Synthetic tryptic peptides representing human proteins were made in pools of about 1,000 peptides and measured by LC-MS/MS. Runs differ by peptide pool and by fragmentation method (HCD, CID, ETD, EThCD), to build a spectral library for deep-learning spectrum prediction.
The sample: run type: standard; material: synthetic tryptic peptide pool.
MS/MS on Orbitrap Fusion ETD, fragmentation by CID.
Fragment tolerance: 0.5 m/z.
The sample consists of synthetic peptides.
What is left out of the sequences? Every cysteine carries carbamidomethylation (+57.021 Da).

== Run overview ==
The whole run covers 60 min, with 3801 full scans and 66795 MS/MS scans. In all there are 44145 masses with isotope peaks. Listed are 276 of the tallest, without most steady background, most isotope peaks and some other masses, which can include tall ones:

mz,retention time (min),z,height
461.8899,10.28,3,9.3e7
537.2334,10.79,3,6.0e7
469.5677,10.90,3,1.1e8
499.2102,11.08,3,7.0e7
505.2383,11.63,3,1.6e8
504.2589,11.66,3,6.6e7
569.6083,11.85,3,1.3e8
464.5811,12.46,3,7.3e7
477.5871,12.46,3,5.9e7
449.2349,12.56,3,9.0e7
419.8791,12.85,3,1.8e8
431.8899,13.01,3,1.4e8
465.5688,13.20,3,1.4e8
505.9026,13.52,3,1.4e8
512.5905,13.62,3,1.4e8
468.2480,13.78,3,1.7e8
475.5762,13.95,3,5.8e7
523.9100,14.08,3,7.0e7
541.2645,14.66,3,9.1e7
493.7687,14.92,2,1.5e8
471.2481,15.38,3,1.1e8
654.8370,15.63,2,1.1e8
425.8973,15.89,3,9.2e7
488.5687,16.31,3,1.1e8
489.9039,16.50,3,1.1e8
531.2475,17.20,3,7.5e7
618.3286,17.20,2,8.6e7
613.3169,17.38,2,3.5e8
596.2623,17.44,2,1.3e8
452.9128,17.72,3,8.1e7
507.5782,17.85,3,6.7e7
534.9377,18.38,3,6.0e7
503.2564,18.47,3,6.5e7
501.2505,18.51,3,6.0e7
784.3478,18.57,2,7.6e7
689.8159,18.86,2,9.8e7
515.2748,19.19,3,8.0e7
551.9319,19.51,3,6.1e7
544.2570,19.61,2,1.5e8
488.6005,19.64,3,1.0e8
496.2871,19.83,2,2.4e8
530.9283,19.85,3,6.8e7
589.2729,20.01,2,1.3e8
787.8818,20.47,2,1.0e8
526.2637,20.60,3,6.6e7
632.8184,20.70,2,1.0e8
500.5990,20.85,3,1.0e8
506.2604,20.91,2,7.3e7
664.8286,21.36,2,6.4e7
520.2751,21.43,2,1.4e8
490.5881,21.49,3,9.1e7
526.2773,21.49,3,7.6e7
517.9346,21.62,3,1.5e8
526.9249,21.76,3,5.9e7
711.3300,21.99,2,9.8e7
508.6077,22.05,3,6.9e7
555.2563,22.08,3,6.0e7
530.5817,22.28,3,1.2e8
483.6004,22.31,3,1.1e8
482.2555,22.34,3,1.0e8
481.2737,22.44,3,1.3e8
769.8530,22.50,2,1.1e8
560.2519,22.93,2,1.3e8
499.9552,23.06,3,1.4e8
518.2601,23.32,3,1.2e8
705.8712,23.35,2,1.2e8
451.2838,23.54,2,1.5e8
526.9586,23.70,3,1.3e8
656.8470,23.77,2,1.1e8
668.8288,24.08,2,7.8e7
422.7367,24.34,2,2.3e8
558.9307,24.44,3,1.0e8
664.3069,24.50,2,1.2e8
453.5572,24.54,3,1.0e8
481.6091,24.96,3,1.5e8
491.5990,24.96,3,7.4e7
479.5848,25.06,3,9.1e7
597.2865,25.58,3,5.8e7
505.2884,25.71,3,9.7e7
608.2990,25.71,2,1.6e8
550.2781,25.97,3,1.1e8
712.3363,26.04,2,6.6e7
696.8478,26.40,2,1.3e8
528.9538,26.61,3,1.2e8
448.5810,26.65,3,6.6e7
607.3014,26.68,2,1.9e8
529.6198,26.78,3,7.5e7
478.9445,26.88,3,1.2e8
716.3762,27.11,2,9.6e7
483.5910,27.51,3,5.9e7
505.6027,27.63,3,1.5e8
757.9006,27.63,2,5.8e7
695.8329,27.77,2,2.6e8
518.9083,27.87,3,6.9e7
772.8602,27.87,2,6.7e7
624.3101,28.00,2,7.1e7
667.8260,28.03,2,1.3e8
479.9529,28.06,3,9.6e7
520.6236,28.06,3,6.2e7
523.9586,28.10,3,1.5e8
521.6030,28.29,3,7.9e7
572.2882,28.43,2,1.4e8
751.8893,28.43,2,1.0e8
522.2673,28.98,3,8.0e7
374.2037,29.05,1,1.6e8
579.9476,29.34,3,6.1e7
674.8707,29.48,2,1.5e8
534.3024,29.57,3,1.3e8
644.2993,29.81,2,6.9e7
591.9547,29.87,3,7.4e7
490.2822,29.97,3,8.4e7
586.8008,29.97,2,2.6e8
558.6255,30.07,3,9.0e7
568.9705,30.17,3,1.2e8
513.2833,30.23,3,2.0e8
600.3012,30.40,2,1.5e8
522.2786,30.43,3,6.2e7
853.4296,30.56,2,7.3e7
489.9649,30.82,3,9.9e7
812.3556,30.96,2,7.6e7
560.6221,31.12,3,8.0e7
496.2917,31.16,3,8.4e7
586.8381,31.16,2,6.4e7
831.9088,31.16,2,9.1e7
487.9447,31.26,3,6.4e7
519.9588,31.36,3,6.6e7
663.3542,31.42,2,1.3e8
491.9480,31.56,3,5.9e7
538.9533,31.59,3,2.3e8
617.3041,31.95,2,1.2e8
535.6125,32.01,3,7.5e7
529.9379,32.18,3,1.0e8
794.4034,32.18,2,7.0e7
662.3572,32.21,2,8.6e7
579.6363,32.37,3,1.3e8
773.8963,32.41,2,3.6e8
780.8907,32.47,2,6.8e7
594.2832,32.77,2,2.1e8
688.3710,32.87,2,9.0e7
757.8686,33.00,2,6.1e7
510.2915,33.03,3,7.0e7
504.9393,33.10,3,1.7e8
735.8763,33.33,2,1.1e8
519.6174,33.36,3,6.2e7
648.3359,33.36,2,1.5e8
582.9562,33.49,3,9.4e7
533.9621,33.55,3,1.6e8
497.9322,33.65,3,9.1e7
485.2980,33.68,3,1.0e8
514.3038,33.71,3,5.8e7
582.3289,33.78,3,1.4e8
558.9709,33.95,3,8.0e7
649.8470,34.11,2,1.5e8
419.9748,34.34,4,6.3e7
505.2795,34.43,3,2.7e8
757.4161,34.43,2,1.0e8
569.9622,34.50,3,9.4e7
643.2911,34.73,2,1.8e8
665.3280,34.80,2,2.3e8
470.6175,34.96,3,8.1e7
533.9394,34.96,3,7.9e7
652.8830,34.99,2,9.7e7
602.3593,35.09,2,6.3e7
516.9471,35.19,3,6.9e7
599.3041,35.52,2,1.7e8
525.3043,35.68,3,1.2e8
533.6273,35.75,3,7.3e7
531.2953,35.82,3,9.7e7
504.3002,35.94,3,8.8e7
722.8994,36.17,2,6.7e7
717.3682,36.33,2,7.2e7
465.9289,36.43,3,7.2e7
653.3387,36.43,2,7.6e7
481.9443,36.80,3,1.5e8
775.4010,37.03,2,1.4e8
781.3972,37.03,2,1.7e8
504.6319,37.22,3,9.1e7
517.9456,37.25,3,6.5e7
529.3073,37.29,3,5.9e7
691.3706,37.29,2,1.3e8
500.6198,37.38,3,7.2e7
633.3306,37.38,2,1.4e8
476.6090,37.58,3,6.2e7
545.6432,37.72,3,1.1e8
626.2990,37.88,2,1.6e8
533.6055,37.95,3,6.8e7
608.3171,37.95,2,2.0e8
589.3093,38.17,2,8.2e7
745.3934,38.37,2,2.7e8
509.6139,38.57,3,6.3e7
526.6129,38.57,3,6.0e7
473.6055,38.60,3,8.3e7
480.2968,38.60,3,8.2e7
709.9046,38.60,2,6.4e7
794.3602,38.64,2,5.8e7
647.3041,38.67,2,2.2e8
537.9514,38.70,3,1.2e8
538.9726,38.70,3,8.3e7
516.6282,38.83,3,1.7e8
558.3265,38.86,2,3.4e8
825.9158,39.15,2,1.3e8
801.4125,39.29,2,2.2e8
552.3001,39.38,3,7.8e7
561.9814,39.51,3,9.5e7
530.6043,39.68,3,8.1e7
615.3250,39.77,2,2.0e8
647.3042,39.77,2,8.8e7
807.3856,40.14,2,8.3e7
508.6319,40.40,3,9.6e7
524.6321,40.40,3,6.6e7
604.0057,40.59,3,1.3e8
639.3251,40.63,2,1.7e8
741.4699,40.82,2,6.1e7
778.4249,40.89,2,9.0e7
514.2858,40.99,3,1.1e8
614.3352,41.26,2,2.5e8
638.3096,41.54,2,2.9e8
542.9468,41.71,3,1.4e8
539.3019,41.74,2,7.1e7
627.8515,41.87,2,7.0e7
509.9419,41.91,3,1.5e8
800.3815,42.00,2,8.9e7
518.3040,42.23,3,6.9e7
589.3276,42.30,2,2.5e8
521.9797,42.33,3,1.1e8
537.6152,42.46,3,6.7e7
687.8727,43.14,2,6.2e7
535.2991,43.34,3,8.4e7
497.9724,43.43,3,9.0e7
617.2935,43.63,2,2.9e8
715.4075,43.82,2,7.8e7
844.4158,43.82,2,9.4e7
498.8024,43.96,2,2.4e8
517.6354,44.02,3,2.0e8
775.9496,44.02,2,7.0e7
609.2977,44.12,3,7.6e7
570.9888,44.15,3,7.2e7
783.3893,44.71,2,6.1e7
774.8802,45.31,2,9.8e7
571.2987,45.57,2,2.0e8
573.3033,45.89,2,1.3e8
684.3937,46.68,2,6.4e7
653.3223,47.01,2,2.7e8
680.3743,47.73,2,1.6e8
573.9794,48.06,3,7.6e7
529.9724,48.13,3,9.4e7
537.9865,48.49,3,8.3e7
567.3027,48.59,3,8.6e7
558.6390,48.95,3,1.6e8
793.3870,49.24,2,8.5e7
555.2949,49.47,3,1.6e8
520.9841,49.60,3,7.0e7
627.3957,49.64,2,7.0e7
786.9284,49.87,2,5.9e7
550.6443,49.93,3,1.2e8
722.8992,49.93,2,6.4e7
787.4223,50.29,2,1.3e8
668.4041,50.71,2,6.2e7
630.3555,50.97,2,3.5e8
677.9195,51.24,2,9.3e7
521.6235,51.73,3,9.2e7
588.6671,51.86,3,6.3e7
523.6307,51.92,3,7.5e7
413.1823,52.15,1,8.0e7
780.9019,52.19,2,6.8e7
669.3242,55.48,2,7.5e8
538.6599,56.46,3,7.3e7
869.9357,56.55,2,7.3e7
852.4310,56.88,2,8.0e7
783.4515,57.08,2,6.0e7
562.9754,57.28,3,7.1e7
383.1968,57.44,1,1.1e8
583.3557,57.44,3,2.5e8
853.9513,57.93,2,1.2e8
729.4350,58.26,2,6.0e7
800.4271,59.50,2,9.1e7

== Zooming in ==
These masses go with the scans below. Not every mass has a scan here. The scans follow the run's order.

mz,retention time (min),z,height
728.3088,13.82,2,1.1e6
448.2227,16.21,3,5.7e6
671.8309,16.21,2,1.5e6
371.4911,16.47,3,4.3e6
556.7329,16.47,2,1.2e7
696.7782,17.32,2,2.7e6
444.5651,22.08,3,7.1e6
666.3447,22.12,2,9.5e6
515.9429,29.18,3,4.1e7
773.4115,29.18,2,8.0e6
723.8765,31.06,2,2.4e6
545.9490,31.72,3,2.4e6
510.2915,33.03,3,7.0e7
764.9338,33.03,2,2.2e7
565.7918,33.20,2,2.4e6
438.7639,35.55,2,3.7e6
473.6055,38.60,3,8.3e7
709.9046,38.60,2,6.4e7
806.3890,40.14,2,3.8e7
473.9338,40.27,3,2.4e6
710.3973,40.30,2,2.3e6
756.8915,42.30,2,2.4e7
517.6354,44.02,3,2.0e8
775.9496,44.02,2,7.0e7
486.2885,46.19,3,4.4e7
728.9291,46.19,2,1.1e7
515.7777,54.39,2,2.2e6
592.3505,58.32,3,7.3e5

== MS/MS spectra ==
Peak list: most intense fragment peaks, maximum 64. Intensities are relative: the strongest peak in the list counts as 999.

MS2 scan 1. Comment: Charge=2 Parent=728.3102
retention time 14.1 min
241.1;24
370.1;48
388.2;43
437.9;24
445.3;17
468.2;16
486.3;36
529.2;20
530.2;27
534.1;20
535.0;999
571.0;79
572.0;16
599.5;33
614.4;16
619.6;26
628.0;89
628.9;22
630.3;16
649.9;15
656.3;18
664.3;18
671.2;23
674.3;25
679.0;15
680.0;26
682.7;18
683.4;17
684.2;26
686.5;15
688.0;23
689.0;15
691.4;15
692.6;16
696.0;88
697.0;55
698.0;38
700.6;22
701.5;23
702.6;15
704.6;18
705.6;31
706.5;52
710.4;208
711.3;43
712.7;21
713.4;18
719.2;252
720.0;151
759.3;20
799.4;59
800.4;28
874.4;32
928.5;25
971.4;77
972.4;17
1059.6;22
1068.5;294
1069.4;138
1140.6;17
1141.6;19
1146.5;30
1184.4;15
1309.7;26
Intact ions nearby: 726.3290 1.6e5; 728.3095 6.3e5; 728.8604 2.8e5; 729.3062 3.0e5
Peak assignments: no ion series assigned
Best hit: no confident match

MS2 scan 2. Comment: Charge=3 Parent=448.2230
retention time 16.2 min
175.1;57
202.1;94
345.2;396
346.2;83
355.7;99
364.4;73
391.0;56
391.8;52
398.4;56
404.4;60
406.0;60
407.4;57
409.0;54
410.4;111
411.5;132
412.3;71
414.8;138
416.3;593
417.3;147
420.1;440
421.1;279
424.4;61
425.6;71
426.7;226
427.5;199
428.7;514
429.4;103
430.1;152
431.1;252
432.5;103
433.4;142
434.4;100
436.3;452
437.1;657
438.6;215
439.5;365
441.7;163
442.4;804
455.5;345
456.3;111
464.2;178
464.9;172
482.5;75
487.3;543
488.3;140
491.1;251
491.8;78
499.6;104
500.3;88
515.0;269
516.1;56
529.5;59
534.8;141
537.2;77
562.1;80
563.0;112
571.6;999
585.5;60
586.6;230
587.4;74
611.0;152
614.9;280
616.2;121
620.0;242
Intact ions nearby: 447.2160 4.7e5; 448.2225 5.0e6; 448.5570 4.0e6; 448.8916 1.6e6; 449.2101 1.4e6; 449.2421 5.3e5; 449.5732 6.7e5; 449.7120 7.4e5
Peak assignments: 175.1 [y1], 202.1 [b2], 345.2 [y3], 416.3 [y4], 417.3 [y4 M+1], 428.7 [b7++], 442.4 [precursor-H2O+++], 464.2 [b8++], 487.3 [y5], 488.3 [y5 M+1], 499.6 [b9++], 515.0 [y9++], 571.6 [y10++], 614.9 [y11++]
Best hit: NSLHM(ox)QEAAGIR (confident)

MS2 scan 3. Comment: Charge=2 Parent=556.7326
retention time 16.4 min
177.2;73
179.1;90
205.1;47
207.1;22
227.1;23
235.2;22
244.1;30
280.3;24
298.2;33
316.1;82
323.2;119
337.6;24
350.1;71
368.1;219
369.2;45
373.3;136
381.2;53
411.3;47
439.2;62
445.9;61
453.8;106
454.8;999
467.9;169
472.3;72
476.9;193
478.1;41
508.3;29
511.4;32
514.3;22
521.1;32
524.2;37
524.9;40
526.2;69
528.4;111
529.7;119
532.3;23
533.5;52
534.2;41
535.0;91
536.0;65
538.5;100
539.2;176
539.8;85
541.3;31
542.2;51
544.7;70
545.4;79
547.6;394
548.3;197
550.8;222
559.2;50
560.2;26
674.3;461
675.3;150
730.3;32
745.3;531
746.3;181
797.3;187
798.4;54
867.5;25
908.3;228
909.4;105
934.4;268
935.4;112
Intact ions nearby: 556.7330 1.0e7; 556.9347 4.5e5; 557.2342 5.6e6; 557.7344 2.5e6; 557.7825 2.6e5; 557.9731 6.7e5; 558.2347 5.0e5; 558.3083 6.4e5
Peak assignments: 177.2 [a2], 179.1 [y1], 205.1 [b2], 298.2 [y2-H2O], 316.1 [y2], 337.6 [y5++], 350.1 [b3-H2O], 368.1 [b3], 369.2 [b3 M+1], 373.3 [y6++], 439.2 [b4], 454.8 [y7++], 467.9 [b8++], 472.3 [y3], 526.2 [a5], 528.4 [y8++], 542.2 [y4-NH3], 547.6 [precursor-H2O++], 559.2 [y4], 674.3 [y5], 675.3 [y5 M+1], 745.3 [y6], 746.3 [y6 M+1], 797.3 [b7], 798.4 [b7 M+1], 908.3 [y7], 909.4 [y7 M+1], 934.4 [b8], 935.4 [b8 M+1]
Best hit: GFYADSRHC (confident)

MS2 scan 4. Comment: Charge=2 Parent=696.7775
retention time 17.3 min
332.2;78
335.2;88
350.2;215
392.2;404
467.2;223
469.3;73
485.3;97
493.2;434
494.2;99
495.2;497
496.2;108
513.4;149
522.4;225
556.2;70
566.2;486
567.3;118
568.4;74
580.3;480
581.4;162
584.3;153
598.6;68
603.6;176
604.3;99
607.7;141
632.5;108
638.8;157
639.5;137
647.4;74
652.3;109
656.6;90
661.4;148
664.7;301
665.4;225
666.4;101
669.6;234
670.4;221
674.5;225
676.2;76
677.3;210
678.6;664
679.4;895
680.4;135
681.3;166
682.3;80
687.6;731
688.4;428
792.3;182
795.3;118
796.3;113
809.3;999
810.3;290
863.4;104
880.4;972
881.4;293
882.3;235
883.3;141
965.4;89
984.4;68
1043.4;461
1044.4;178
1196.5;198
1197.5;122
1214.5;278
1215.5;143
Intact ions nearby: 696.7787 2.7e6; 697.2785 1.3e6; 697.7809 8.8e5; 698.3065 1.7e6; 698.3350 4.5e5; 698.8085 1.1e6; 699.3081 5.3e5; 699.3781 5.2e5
Peak assignments: 332.2 [b3-H2O], 335.2 [y2], 350.2 [b3], 392.2 [y3], 485.3 [a4], 493.2 [y4], 494.2 [y4 M+1], 495.2 [b4-H2O], 496.2 [b4-H2O M+1], 513.4 [b4 or y9-H2O++], 522.4 [y9++], 556.2 [a5], 566.2 [b5-H2O], 567.3 [b5-H2O M+1], 580.3 [y5], 581.4 [y5 M+1], 584.3 [b5], 632.5 [y11++], 676.2 [y6-H2O], 677.3 [y6-NH3], 681.3 [b6-H2O], 682.3 [b6-H2O M+1], 687.6 [precursor-H2O++], 792.3 [y7-NH3], 795.3 [b7-H2O], 809.3 [y7], 810.3 [y7 M+1], 863.4 [y8-NH3], 880.4 [y8], 881.4 [y8 M+1], 984.4 [b9-NH3], 1043.4 [y9], 1044.4 [y9 M+1], 1196.5 [b11-H2O], 1214.5 [b11], 1215.5 [b11 M+1]
Best hit: EGYYADNSTGRC (confident)

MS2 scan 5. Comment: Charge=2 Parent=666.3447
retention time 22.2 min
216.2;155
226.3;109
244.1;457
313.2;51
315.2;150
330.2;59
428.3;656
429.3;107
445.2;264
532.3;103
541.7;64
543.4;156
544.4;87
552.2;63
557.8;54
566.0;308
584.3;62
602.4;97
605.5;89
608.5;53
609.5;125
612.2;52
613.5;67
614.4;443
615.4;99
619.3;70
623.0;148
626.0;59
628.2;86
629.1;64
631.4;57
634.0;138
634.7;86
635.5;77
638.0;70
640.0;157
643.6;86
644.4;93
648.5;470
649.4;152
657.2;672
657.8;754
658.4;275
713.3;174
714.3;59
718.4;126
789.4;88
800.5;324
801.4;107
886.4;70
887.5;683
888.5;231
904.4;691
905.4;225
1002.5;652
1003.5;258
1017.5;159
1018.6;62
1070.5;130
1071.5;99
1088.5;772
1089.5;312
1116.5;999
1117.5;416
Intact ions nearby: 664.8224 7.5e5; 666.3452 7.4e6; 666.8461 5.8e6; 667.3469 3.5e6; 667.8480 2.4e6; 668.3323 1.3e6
Peak assignments: 216.2 [b2], 244.1 [y2], 313.2 [b3-NH3], 315.2 [y3], 330.2 [b3], 428.3 [y4], 429.3 [y4 M+1], 445.2 [b4], 532.3 [b5], 543.4 [y5], 614.4 [y6], 615.4 [y6 M+1], 619.3 [b6], 623.0 [y12++], 657.8 [precursor-H2O++], 713.3 [y7], 714.3 [y7 M+1], 718.4 [b7], 789.4 [b8], 800.5 [y8], 801.4 [y8 M+1], 886.4 [b9-H2O], 887.5 [y9], 888.5 [y9 M+1], 904.4 [b9], 905.4 [b9 M+1], 1002.5 [y10], 1003.5 [y10 M+1], 1017.5 [b10], 1018.6 [b10 M+1], 1070.5 [b11-H2O], 1088.5 [b11], 1089.5 [b11 M+1], 1116.5 [y11], 1117.5 [y11 M+1]
Best hit: SKNDSSVADLAPK (confident)

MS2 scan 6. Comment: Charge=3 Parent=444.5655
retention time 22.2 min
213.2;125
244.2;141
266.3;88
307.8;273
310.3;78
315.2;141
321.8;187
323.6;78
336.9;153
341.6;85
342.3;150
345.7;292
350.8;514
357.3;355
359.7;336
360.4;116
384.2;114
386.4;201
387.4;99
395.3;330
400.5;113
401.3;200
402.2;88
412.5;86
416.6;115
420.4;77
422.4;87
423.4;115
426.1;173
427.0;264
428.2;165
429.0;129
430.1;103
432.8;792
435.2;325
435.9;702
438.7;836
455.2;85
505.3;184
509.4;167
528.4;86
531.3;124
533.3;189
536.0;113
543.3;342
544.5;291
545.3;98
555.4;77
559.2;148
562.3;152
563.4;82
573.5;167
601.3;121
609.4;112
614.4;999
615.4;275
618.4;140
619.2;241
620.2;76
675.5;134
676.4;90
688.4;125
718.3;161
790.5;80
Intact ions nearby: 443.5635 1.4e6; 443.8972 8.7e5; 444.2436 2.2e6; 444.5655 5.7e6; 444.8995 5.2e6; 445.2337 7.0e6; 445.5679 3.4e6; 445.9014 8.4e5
Same neutral mass as scan 5, in a different charge state and at about the same time. Shared peaks include scan 5's b6, b7, y2, y3, y5 and y6.
Peak assignments: 244.2 [y2], 307.8 [y6++], 310.3 [b6++], 315.2 [y3], 350.8 [b7-H2O++], 357.3 [y7++], 359.7 [b7++], 395.3 [b8++], 438.7 [precursor-H2O+++], 509.4 [b10++], 543.3 [y5], 614.4 [y6], 615.4 [y6 M+1], 619.2 [b6], 620.2 [b6 M+1], 718.3 [b7]
Best hit: SKNDSSVADLAPK (confident)

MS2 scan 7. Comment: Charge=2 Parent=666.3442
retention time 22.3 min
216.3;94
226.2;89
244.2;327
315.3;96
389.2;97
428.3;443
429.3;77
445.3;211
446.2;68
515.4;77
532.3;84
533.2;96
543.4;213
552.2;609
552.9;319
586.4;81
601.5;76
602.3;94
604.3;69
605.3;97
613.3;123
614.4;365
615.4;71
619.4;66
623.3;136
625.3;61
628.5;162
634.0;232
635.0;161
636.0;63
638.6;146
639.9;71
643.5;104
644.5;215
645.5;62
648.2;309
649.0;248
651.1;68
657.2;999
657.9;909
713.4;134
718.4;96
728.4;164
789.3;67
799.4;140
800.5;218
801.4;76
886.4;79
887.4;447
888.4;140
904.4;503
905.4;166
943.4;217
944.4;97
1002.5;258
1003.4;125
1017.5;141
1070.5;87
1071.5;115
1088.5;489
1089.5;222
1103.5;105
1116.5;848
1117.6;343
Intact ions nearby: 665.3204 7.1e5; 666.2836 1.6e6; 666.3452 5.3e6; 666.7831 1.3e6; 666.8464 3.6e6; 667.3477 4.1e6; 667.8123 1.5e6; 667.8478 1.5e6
Peak assignments: no ion series assigned
Best hit: no reliable match

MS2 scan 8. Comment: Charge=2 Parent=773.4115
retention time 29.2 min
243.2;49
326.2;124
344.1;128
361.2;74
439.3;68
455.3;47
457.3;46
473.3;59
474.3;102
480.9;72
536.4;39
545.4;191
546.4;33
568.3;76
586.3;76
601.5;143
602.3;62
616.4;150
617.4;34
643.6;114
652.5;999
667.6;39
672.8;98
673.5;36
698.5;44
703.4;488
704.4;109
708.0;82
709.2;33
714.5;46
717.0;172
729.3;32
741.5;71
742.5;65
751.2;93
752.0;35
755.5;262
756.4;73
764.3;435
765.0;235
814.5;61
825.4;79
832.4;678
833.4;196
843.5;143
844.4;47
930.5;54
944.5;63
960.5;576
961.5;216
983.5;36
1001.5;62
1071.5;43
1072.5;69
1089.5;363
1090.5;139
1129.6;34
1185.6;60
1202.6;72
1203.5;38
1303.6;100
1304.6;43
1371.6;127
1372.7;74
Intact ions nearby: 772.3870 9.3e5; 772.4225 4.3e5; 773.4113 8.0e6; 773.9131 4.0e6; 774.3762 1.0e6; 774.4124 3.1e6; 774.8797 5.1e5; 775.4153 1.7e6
Peak assignments: 243.2 [b2], 326.2 [b3-H2O], 344.1 [b3], 361.2 [y3], 439.3 [b4-H2O], 474.3 [y4], 480.9 [y9++], 545.4 [y5], 546.4 [y5 M+1], 568.3 [b5-H2O], 586.3 [b5], 616.4 [y6], 617.4 [y6 M+1], 652.5 [y12++], 703.4 [y7], 704.4 [y7 M+1], 708.0 [y13-H2O++], 714.5 [b6], 717.0 [y13++], 764.3 [precursor-H2O++], 814.5 [y8-H2O], 825.4 [b7-H2O], 832.4 [y8], 833.4 [y8 M+1], 843.5 [b7], 844.4 [b7 M+1], 930.5 [b8], 960.5 [y9], 961.5 [y9 M+1], 983.5 [b9-H2O], 1001.5 [b9], 1071.5 [y10-H2O], 1089.5 [y10], 1090.5 [y10 M+1], 1202.6 [y11], 1203.5 [y11 M+1], 1303.6 [y12], 1304.6 [y12 M+1], 1371.6 [b13], 1372.7 [b13 M+1]
Best hit: IETLEKESAALADR (confident)

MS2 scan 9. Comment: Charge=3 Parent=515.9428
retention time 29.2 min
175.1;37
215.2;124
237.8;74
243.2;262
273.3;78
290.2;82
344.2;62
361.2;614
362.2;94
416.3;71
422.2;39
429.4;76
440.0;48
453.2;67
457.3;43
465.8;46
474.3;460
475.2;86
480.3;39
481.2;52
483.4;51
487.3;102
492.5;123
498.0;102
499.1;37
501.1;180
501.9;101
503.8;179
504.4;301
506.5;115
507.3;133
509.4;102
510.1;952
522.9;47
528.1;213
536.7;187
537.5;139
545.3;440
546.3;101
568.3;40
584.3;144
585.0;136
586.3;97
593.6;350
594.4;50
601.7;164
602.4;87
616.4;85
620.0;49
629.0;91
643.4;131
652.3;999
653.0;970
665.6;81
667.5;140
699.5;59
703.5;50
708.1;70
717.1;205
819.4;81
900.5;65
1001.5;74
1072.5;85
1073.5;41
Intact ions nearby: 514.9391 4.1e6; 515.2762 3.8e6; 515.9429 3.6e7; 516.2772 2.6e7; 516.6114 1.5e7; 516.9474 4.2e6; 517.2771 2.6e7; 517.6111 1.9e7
Same neutral mass as scan 8, at another charge and at about the same time. Recurring here: scan 8's b9, y3, y4, y5, y6, y7, y12++ and y13++.
Peak assignments: 175.1 [y1], 215.2 [a2], 237.8 [y4++], 243.2 [b2], 290.2 [y2], 361.2 [y3], 362.2 [y3 M+1], 422.2 [b7++], 465.8 [b8++], 474.3 [y4], 475.2 [y4 M+1], 492.5 [b9-H2O++], 501.1 [b9++], 510.1 [precursor-H2O+++], 545.3 [y5], 546.3 [y5 M+1], 568.3 [b5-H2O], 586.3 [b5], 593.6 [b11++], 601.7 [y11++], 616.4 [y6], 620.0 [b12-H2O++], 629.0 [b12++], 643.4 [y12-H2O++], 652.3 [y12++], 703.5 [y7], 717.1 [y13++], 1001.5 [b9], 1072.5 [b10], 1073.5 [b10 M+1]
Best hit: IETLEKESAALADR (confident)

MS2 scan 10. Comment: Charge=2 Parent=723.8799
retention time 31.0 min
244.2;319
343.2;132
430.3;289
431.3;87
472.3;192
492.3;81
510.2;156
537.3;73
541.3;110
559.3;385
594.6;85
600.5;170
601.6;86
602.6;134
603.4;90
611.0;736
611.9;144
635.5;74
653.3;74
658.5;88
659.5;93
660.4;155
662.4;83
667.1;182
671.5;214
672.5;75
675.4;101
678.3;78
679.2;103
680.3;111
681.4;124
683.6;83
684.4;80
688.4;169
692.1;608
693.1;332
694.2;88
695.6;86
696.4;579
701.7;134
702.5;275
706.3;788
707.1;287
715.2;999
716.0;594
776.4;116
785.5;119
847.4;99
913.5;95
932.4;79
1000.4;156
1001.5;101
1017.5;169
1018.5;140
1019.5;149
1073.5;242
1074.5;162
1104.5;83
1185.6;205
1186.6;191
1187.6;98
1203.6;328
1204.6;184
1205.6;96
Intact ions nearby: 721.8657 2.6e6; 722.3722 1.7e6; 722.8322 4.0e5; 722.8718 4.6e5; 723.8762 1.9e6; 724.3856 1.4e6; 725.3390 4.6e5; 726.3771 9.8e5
Peak assignments: 244.2 [y2], 343.2 [y3], 430.3 [y4], 431.3 [y4 M+1], 537.3 [y10++], 600.5 [y6], 601.6 [y6 M+1], 653.3 [y7-H2O], 662.4 [b5], 671.5 [y7], 672.5 [y7 M+1], 715.2 [precursor-H2O++], 776.4 [b6], 785.5 [y8], 847.4 [b7], 913.5 [y9], 1000.4 [b9-NH3], 1001.5 [b9-NH3 M+1], 1017.5 [b9], 1018.5 [b9 M+1], 1073.5 [y10], 1074.5 [y10 M+1], 1104.5 [b10], 1185.6 [b11-H2O], 1203.6 [b11], 1204.6 [b11 M+1]
Best hit: LM(ox)ICQNAGISVPK (confident)

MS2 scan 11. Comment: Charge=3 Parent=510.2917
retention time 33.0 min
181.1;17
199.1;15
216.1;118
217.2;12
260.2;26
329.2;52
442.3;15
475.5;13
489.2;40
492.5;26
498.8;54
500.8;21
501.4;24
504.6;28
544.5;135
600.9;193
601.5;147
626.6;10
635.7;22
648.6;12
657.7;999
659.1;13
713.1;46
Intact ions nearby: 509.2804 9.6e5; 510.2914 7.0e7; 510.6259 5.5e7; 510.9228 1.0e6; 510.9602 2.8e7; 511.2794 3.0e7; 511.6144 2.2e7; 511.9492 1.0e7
Peak assignments: 216.1 [b2], 260.2 [y2], 329.2 [b3], 442.3 [b4], 500.8 [y9++], 544.5 [y10++], 600.9 [y11++], 635.7 [b12++], 657.7 [y12++]
Best hit: SQLLSGTLPKDELK (probable)

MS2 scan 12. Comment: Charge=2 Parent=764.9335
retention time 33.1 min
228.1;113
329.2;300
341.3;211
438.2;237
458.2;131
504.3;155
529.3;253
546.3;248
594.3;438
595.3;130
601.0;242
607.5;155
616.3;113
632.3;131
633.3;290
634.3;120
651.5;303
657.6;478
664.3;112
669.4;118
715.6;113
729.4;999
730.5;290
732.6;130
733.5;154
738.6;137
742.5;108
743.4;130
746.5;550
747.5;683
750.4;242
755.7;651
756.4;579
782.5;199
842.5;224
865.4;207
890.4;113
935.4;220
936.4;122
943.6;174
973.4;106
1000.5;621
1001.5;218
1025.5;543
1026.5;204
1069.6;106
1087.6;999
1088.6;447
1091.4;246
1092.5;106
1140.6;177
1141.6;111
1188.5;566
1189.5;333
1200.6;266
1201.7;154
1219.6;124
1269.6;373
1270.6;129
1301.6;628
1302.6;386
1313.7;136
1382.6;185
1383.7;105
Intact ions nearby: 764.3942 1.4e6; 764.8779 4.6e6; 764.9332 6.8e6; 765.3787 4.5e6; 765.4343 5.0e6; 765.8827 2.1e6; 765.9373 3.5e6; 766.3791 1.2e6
The same neutral mass as scan 11, at another charge and at about the same time. Recurring here: that scan's b3, y11++ and y12++.
Peak assignments: 329.2 [b3], 504.3 [y4], 529.3 [b5], 601.0 [y11++], 632.3 [y5], 657.6 [y12++], 669.4 [b7-H2O], 729.4 [y6], 730.5 [y6 M+1], 755.7 [precursor-H2O++], 782.5 [b8-H2O], 842.5 [y7], 943.6 [y8], 1000.5 [y9], 1001.5 [y9 M+1], 1025.5 [b10], 1026.5 [b10 M+1], 1069.6 [y10-H2O], 1087.6 [y10], 1088.6 [y10 M+1], 1140.6 [b11], 1141.6 [b11 M+1], 1200.6 [y11], 1201.7 [y11 M+1], 1269.6 [b12], 1270.6 [b12 M+1], 1313.7 [y12], 1382.6 [b13], 1383.7 [b13 M+1]
Best hit: SQLLSGTLPKDELK (confident)

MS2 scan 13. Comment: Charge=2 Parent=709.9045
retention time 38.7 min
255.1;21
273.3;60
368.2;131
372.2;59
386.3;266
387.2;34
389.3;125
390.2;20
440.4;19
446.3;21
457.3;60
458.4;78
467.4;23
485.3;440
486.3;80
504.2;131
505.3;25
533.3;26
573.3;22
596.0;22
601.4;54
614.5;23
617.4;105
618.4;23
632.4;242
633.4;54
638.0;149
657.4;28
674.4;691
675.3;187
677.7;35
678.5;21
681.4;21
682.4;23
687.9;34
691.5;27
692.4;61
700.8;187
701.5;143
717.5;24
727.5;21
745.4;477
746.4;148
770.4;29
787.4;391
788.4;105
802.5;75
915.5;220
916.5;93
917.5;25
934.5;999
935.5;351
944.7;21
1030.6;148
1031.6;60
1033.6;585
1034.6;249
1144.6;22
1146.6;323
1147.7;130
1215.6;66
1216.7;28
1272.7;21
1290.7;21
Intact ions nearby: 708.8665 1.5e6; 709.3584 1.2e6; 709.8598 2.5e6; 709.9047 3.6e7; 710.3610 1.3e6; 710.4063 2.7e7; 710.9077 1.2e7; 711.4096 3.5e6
Peak assignments: 255.1 [b3-H2O], 273.3 [b3], 368.2 [b4-H2O], 372.2 [y4-NH3], 386.3 [b4], 387.2 [b4 M+1], 389.3 [y4], 390.2 [y4 M+1], 457.3 [a5], 467.4 [b5-H2O], 485.3 [b5], 486.3 [b5 M+1], 504.2 [y5], 505.3 [y5 M+1], 614.5 [b6-H2O], 617.4 [y6], 618.4 [y6 M+1], 632.4 [b6], 633.4 [b6 M+1], 638.0 [y12++], 674.4 [y7], 675.3 [y7 M+1], 700.8 [precursor-H2O++], 717.5 [a7], 727.5 [b7-H2O], 745.4 [b7], 746.4 [b7 M+1], 770.4 [y8-NH3], 787.4 [y8], 788.4 [y8 M+1], 802.5 [b8], 915.5 [b9], 934.5 [y9], 935.5 [y9 M+1], 1030.6 [b10], 1031.6 [b10 M+1], 1033.6 [y10], 1034.6 [y10 M+1], 1144.6 [b11], 1146.6 [y11], 1147.7 [y11 M+1], 1215.6 [b12], 1216.7 [b12 M+1], 1272.7 [b13]
Best hit: SGKLVFLGLDNAGK (confident)

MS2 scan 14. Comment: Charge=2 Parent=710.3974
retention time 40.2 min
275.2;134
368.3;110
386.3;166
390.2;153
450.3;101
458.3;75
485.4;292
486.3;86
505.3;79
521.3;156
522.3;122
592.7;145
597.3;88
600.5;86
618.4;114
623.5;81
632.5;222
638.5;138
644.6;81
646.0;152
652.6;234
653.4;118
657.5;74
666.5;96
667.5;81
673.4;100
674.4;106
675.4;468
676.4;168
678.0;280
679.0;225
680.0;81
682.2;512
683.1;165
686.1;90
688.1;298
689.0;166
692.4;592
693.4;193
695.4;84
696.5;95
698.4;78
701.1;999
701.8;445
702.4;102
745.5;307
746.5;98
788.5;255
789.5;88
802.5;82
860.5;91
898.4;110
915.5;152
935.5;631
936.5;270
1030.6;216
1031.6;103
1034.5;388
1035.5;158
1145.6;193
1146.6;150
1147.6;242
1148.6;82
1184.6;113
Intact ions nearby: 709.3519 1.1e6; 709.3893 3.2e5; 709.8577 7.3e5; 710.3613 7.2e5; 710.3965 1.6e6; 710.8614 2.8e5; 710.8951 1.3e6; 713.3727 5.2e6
Relative to scan 13, the neutral mass is about 0.99 Da heavier. The peaks in common include that scan's b4, b5, b6, b7, b8, b9, b10 and y12++.
Peak assignments: 275.2 [y3], 368.3 [b4-H2O], 386.3 [b4], 390.2 [y4], 458.3 [b9++], 485.4 [b5], 486.3 [b5 M+1], 505.3 [y5], 618.4 [y6], 632.5 [b6], 638.5 [y12++], 657.5 [y7-H2O], 675.4 [y7], 676.4 [y7 M+1], 701.1 [precursor-H2O++], 745.5 [b7], 746.5 [b7 M+1], 788.5 [y8], 789.5 [y8 M+1], 802.5 [b8], 915.5 [b9], 935.5 [y9], 936.5 [y9 M+1], 1030.6 [b10], 1031.6 [b10 M+1], 1034.5 [y10], 1035.5 [y10 M+1], 1145.6 [b11], 1146.6 [b11 M+1], 1147.6 [y11], 1148.6 [y11 M+1]
Best hit: SGKLVFLGLDN(deam)AGK (confident)

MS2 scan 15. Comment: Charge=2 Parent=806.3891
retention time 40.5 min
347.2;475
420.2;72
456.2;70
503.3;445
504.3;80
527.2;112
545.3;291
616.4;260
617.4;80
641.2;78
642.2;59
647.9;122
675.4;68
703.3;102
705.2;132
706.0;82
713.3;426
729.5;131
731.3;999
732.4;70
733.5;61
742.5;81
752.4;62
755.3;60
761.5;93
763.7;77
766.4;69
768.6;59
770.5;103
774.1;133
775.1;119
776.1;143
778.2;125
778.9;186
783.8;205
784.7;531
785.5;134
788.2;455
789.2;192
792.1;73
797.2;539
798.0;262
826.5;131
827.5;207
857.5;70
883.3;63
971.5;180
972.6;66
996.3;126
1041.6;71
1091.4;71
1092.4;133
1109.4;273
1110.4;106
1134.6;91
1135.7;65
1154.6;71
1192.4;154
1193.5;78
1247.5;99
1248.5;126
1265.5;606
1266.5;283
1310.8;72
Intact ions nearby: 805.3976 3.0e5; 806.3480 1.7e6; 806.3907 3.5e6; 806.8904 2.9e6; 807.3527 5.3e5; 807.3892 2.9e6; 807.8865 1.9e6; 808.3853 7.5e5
Peak assignments: 347.2 [y3], 503.3 [y5], 504.3 [y5 M+1], 616.4 [y6], 617.4 [y6 M+1], 641.2 [b5], 647.9 [y11++], 729.5 [y7], 755.3 [b6], 797.2 [precursor-H2O++], 857.5 [y8], 883.3 [b7], 971.5 [y9], 972.6 [y9 M+1], 996.3 [b8], 1091.4 [b9-H2O], 1092.4 [b9-NH3], 1109.4 [b9], 1110.4 [b9 M+1], 1134.6 [y10], 1135.7 [y10 M+1], 1247.5 [b11-H2O], 1248.5 [b11-NH3], 1265.5 [b11], 1266.5 [b11 M+1]
Best hit: DSDCYNQIIGVSIK (confident)

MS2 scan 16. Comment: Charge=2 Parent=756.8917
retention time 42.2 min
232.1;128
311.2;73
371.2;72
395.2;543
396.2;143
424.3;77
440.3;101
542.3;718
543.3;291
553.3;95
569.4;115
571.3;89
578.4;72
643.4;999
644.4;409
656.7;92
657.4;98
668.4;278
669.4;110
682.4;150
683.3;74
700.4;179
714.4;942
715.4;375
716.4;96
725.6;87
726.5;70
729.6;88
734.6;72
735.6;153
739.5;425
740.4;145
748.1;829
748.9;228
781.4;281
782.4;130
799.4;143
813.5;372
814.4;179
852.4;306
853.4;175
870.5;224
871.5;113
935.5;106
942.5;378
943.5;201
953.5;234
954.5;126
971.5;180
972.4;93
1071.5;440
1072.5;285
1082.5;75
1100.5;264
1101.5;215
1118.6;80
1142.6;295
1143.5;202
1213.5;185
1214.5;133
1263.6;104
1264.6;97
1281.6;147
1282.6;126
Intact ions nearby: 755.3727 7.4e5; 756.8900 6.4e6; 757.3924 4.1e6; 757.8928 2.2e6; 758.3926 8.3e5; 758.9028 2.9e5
Peak assignments: 232.1 [y2], 371.2 [b4], 395.2 [y3], 396.2 [y3 M+1], 424.3 [b5-H2O], 542.3 [y4], 553.3 [b6-H2O], 571.3 [b6], 643.4 [y5], 644.4 [y5 M+1], 682.4 [b7-H2O], 700.4 [b7], 714.4 [y6], 715.4 [y6 M+1], 748.1 [precursor-H2O++], 781.4 [b8-H2O], 782.4 [b8-H2O M+1], 799.4 [b8], 813.5 [y7], 814.4 [y7 M+1], 852.4 [b9-H2O], 853.4 [b9-H2O M+1], 870.5 [b9], 871.5 [b9 M+1], 942.5 [y8], 943.5 [y8 M+1], 953.5 [b10-H2O], 954.5 [b10-H2O M+1], 971.5 [b10], 972.4 [b10 M+1], 1071.5 [y9], 1072.5 [y9 M+1], 1100.5 [b11-H2O], 1101.5 [b11-H2O M+1], 1118.6 [b11], 1142.6 [y10], 1143.5 [y10 M+1], 1213.5 [y11], 1214.5 [y11 M+1], 1263.6 [b12-H2O], 1264.6 [b12-H2O M+1], 1281.6 [b12], 1282.6 [b12 M+1]
Best hit: LSVAAEEVATFYGR (confident)

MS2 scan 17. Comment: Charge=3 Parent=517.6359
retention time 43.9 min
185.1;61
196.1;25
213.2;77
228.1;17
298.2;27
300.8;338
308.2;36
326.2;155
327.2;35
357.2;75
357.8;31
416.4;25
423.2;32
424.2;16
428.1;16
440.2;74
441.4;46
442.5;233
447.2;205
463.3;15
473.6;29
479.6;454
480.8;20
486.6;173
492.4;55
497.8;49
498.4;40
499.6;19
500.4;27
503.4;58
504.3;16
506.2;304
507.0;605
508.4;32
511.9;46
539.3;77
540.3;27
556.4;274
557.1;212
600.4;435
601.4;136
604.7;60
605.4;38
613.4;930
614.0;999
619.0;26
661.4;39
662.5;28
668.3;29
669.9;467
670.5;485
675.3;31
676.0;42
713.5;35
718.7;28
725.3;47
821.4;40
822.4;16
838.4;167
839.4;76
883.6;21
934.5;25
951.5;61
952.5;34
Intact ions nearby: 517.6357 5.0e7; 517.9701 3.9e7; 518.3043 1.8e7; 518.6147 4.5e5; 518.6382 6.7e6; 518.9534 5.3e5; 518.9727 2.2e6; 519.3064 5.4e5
Peak assignments: 185.1 [a2], 213.2 [b2], 298.2 [a3], 300.8 [y5++], 308.2 [b3-H2O], 326.2 [b3], 357.2 [y6++], 416.4 [y3], 423.2 [b4-NH3], 440.2 [b4], 442.5 [y8++], 447.2 [y12+++], 479.6 [y13+++], 503.4 [y4], 504.3 [y4 M+1], 507.0 [y9++], 539.3 [b5], 540.3 [b5 M+1], 556.4 [y10++], 600.4 [y5], 601.4 [y5 M+1], 613.4 [y11++], 668.3 [b6], 669.9 [y12++], 713.5 [y6], 718.7 [y13++], 725.3 [b7], 838.4 [b8], 839.4 [b8 M+1], 883.6 [y8], 934.5 [b9-NH3], 951.5 [b9], 952.5 [b9 M+1]
Best hit: DPINVEGLLPSKIR (confident)

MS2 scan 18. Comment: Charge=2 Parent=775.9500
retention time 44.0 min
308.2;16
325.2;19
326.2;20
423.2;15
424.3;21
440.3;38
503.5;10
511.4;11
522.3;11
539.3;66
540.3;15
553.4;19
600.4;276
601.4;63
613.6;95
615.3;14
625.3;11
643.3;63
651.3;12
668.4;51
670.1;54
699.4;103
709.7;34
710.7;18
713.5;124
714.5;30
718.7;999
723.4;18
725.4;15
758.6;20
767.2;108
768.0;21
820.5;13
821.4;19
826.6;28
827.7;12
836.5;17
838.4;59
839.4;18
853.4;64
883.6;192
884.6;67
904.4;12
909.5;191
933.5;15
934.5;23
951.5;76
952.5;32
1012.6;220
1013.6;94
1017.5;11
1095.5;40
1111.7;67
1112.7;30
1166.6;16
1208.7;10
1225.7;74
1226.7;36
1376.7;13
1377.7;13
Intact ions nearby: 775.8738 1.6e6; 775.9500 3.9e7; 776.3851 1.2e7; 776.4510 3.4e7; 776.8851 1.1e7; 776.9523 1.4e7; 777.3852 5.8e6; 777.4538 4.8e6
The same neutral mass as scan 17, at another charge and at about the same time. Shared peaks include that scan's b8, b9, y5, y6, y8, y11++, y12++ and y13++.
Peak assignments: 440.3 [b4], 539.3 [b5], 540.3 [b5 M+1], 600.4 [y5], 601.4 [y5 M+1], 613.6 [y11++], 668.4 [b6], 670.1 [y12++], 713.5 [y6], 714.5 [y6 M+1], 718.7 [y13++], 767.2 [precursor-H2O++], 826.6 [y7], 827.7 [y7 M+1], 838.4 [b8], 839.4 [b8 M+1], 883.6 [y8], 884.6 [y8 M+1], 934.5 [b9-NH3], 951.5 [b9], 952.5 [b9 M+1], 1012.6 [y9], 1013.6 [y9 M+1], 1111.7 [y10], 1112.7 [y10 M+1], 1225.7 [y11], 1226.7 [y11 M+1]
Best hit: DPINVEGLLPSKIR (confident)

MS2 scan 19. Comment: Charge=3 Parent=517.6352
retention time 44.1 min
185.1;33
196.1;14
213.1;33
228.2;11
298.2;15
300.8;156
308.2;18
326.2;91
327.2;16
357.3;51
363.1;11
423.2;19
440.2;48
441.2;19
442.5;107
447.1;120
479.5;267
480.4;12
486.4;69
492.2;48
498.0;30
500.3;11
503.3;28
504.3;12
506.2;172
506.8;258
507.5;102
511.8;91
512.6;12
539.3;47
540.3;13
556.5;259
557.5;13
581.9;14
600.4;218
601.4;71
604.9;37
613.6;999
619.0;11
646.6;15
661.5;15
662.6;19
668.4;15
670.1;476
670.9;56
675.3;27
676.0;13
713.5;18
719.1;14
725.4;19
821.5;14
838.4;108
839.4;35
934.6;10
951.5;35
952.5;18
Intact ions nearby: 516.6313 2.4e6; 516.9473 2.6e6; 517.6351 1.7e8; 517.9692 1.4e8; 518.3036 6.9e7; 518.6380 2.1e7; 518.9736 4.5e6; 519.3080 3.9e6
The same neutral mass as scan 18, at another charge and at about the same time. Recurring here: scan 18's b4, b5, b8, b9, y5, y11++ and y12++.
Peak assignments: 185.1 [a2], 213.1 [b2], 300.8 [y5++], 326.2 [b3], 357.3 [y6++], 440.2 [b4], 441.2 [b4 M+1], 442.5 [y8++], 447.1 [y12+++], 479.5 [y13+++], 498.0 [y9-H2O++], 503.3 [y4], 504.3 [y4 M+1], 506.8 [y9++], 511.8 [precursor-H2O+++], 539.3 [b5], 540.3 [b5 M+1], 556.5 [y10++], 600.4 [y5], 601.4 [y5 M+1], 613.6 [y11++], 670.1 [y12++], 725.4 [b7], 838.4 [b8], 839.4 [b8 M+1], 951.5 [b9], 952.5 [b9 M+1]
Best hit: DPINVEGLLPSKIR (confident)

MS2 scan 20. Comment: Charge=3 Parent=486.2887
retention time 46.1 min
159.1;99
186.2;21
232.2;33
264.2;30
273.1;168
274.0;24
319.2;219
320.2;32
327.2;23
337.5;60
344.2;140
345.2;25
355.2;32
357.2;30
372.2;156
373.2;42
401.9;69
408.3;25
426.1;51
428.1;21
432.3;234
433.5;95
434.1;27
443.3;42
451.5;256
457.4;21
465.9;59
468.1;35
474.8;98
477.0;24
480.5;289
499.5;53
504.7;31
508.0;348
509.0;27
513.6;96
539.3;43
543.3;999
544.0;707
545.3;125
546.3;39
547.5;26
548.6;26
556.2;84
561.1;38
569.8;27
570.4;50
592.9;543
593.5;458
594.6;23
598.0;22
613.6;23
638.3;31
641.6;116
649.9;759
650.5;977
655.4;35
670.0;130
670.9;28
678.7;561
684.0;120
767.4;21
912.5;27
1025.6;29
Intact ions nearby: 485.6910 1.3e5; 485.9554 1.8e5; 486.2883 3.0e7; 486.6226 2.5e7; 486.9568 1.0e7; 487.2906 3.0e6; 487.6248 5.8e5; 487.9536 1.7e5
Peak assignments: 159.1 [b2], 232.2 [y2], 273.1 [b3], 319.2 [y3], 344.2 [a4], 355.2 [b4-NH3], 372.2 [b4], 373.2 [b4 M+1], 401.9 [y7++], 432.3 [y4], 433.5 [y4 M+1], 443.3 [b5], 451.5 [y8++], 480.5 [precursor-H2O+++], 508.0 [y9++], 513.6 [b10++], 539.3 [b6-NH3], 543.3 [y10++], 545.3 [y5], 546.3 [y5 M+1], 556.2 [b6], 569.8 [b11++], 592.9 [y11++], 613.6 [b12++], 638.3 [b7-NH3], 649.9 [y12++], 678.7 [y13++], 767.4 [b8-NH3], 912.5 [b9], 1025.6 [b10]
Best hit: TGNVALVEKLLSGR (confident)

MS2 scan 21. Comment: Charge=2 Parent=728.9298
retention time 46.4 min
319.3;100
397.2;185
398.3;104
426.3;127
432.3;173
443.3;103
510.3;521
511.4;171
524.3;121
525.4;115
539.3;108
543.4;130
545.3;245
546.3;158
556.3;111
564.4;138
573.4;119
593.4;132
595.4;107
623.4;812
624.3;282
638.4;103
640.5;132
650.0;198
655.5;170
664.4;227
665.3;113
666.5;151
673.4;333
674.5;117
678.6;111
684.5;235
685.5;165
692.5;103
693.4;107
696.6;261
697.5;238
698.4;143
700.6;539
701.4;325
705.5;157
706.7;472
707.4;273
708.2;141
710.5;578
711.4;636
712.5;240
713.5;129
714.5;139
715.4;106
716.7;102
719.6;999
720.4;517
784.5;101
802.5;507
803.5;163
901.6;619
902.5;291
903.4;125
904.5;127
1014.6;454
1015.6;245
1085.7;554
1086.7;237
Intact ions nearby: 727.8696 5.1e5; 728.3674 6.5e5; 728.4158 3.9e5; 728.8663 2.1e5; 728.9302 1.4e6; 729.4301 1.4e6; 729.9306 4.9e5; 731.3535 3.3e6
The same neutral mass as scan 20, at another charge and at about the same time. Shared peaks include that scan's b5, b6, y3, y4, y5, y10++, y12++ and y13++.
Peak assignments: 319.3 [y3], 426.3 [b5-NH3], 432.3 [y4], 443.3 [b5], 539.3 [b6-NH3], 543.4 [y10++], 545.3 [y5], 556.3 [b6], 650.0 [y12++], 655.5 [b7 or y6-H2O], 673.4 [y6], 674.5 [y6 M+1], 678.6 [y13++], 719.6 [precursor-H2O++], 784.5 [b8 or y7-H2O], 802.5 [y7], 803.5 [y7 M+1], 901.6 [y8], 902.5 [y8 M+1], 1014.6 [y9], 1015.6 [y9 M+1], 1085.7 [y10], 1086.7 [y10 M+1]
Best hit: TGNVALVEKLLSGR (confident)

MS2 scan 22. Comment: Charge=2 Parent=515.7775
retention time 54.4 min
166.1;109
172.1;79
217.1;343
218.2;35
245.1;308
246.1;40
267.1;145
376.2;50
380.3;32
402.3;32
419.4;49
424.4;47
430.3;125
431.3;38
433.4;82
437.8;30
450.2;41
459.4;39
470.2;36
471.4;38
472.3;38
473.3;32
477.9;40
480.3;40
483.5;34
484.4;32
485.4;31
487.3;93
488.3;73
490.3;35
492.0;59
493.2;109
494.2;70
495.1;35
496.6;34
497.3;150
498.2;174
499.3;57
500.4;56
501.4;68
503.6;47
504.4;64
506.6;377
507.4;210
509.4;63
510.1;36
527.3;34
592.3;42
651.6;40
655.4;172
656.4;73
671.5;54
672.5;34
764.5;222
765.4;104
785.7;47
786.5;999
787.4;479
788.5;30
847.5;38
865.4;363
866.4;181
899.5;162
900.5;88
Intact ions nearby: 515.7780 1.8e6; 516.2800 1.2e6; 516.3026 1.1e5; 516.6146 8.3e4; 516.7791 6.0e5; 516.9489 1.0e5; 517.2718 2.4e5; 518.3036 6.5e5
Peak assignments: 166.1 [y1], 217.1 [a2], 245.1 [b2], 267.1 [y2], 376.2 [b3], 380.3 [y3], 433.4 [b7++], 487.3 [b4-NH3], 504.4 [b4], 506.6 [precursor-H2O++], 527.3 [y4], 655.4 [y5], 656.4 [y5 M+1], 764.5 [b6], 765.4 [b6 M+1], 786.5 [y6], 787.4 [y6 M+1], 847.5 [b7-H2O], 865.4 [b7], 866.4 [b7 M+1], 899.5 [y7], 900.5 [y7 M+1]
Best hit: MLMKFLTF (confident)

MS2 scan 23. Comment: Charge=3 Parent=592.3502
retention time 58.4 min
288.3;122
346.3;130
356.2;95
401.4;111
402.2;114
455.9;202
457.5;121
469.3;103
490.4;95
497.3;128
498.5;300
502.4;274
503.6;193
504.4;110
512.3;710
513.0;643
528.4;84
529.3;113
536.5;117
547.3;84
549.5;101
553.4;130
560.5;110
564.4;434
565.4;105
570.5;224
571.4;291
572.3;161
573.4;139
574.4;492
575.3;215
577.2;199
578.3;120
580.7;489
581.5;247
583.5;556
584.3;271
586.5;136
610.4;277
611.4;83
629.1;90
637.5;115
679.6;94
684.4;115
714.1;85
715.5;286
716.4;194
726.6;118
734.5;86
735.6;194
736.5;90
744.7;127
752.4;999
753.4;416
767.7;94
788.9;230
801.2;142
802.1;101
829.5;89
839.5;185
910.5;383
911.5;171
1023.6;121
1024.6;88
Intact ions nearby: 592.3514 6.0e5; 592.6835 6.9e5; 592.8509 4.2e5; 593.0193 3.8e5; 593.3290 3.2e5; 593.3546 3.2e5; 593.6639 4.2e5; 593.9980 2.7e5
Peak assignments: 288.3 [y2], 356.2 [a3], 401.4 [y3], 455.9 [b7++], 490.4 [y8++], 497.3 [b4], 502.4 [y4], 512.3 [b8++], 583.5 [y9++], 586.5 [precursor-H2O+++], 610.4 [b5], 611.4 [b5 M+1], 637.5 [b10++], 734.5 [y6-H2O], 744.7 [b12++ or y12-H2O++], 752.4 [y6], 801.2 [b13++ or y13-H2O++], 910.5 [b7], 911.5 [b7 M+1], 1023.6 [b8], 1024.6 [b8 M+1]
Best hit: RLNLIWNIYSTIIR (confident)

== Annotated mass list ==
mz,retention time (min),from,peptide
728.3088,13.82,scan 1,not assigned
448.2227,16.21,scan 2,NSLHM(ox)QEAAGIR
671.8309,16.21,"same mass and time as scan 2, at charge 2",NSLHM(ox)QEAAGIR
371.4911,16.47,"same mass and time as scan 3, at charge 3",GFYADSRHC
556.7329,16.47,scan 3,GFYADSRHC
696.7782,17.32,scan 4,EGYYADNSTGRC
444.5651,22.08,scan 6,SKNDSSVADLAPK
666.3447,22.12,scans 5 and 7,SKNDSSVADLAPK
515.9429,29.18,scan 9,IETLEKESAALADR
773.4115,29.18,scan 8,IETLEKESAALADR
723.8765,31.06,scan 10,LM(ox)ICQNAGISVPK
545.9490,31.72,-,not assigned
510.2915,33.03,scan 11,SQLLSGTLPKDELK
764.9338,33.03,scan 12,SQLLSGTLPKDELK
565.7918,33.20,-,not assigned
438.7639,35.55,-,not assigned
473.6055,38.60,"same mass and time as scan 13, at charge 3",SGKLVFLGLDNAGK
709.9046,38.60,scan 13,SGKLVFLGLDNAGK
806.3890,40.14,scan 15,DSDCYNQIIGVSIK
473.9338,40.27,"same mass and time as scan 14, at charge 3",SGKLVFLGLDN(deam)AGK
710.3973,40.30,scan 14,SGKLVFLGLDN(deam)AGK
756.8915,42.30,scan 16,LSVAAEEVATFYGR
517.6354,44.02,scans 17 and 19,DPINVEGLLPSKIR
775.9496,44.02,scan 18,DPINVEGLLPSKIR
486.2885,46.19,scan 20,TGNVALVEKLLSGR
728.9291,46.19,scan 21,TGNVALVEKLLSGR
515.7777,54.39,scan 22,MLMKFLTF
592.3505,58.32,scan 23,RLNLIWNIYSTIIR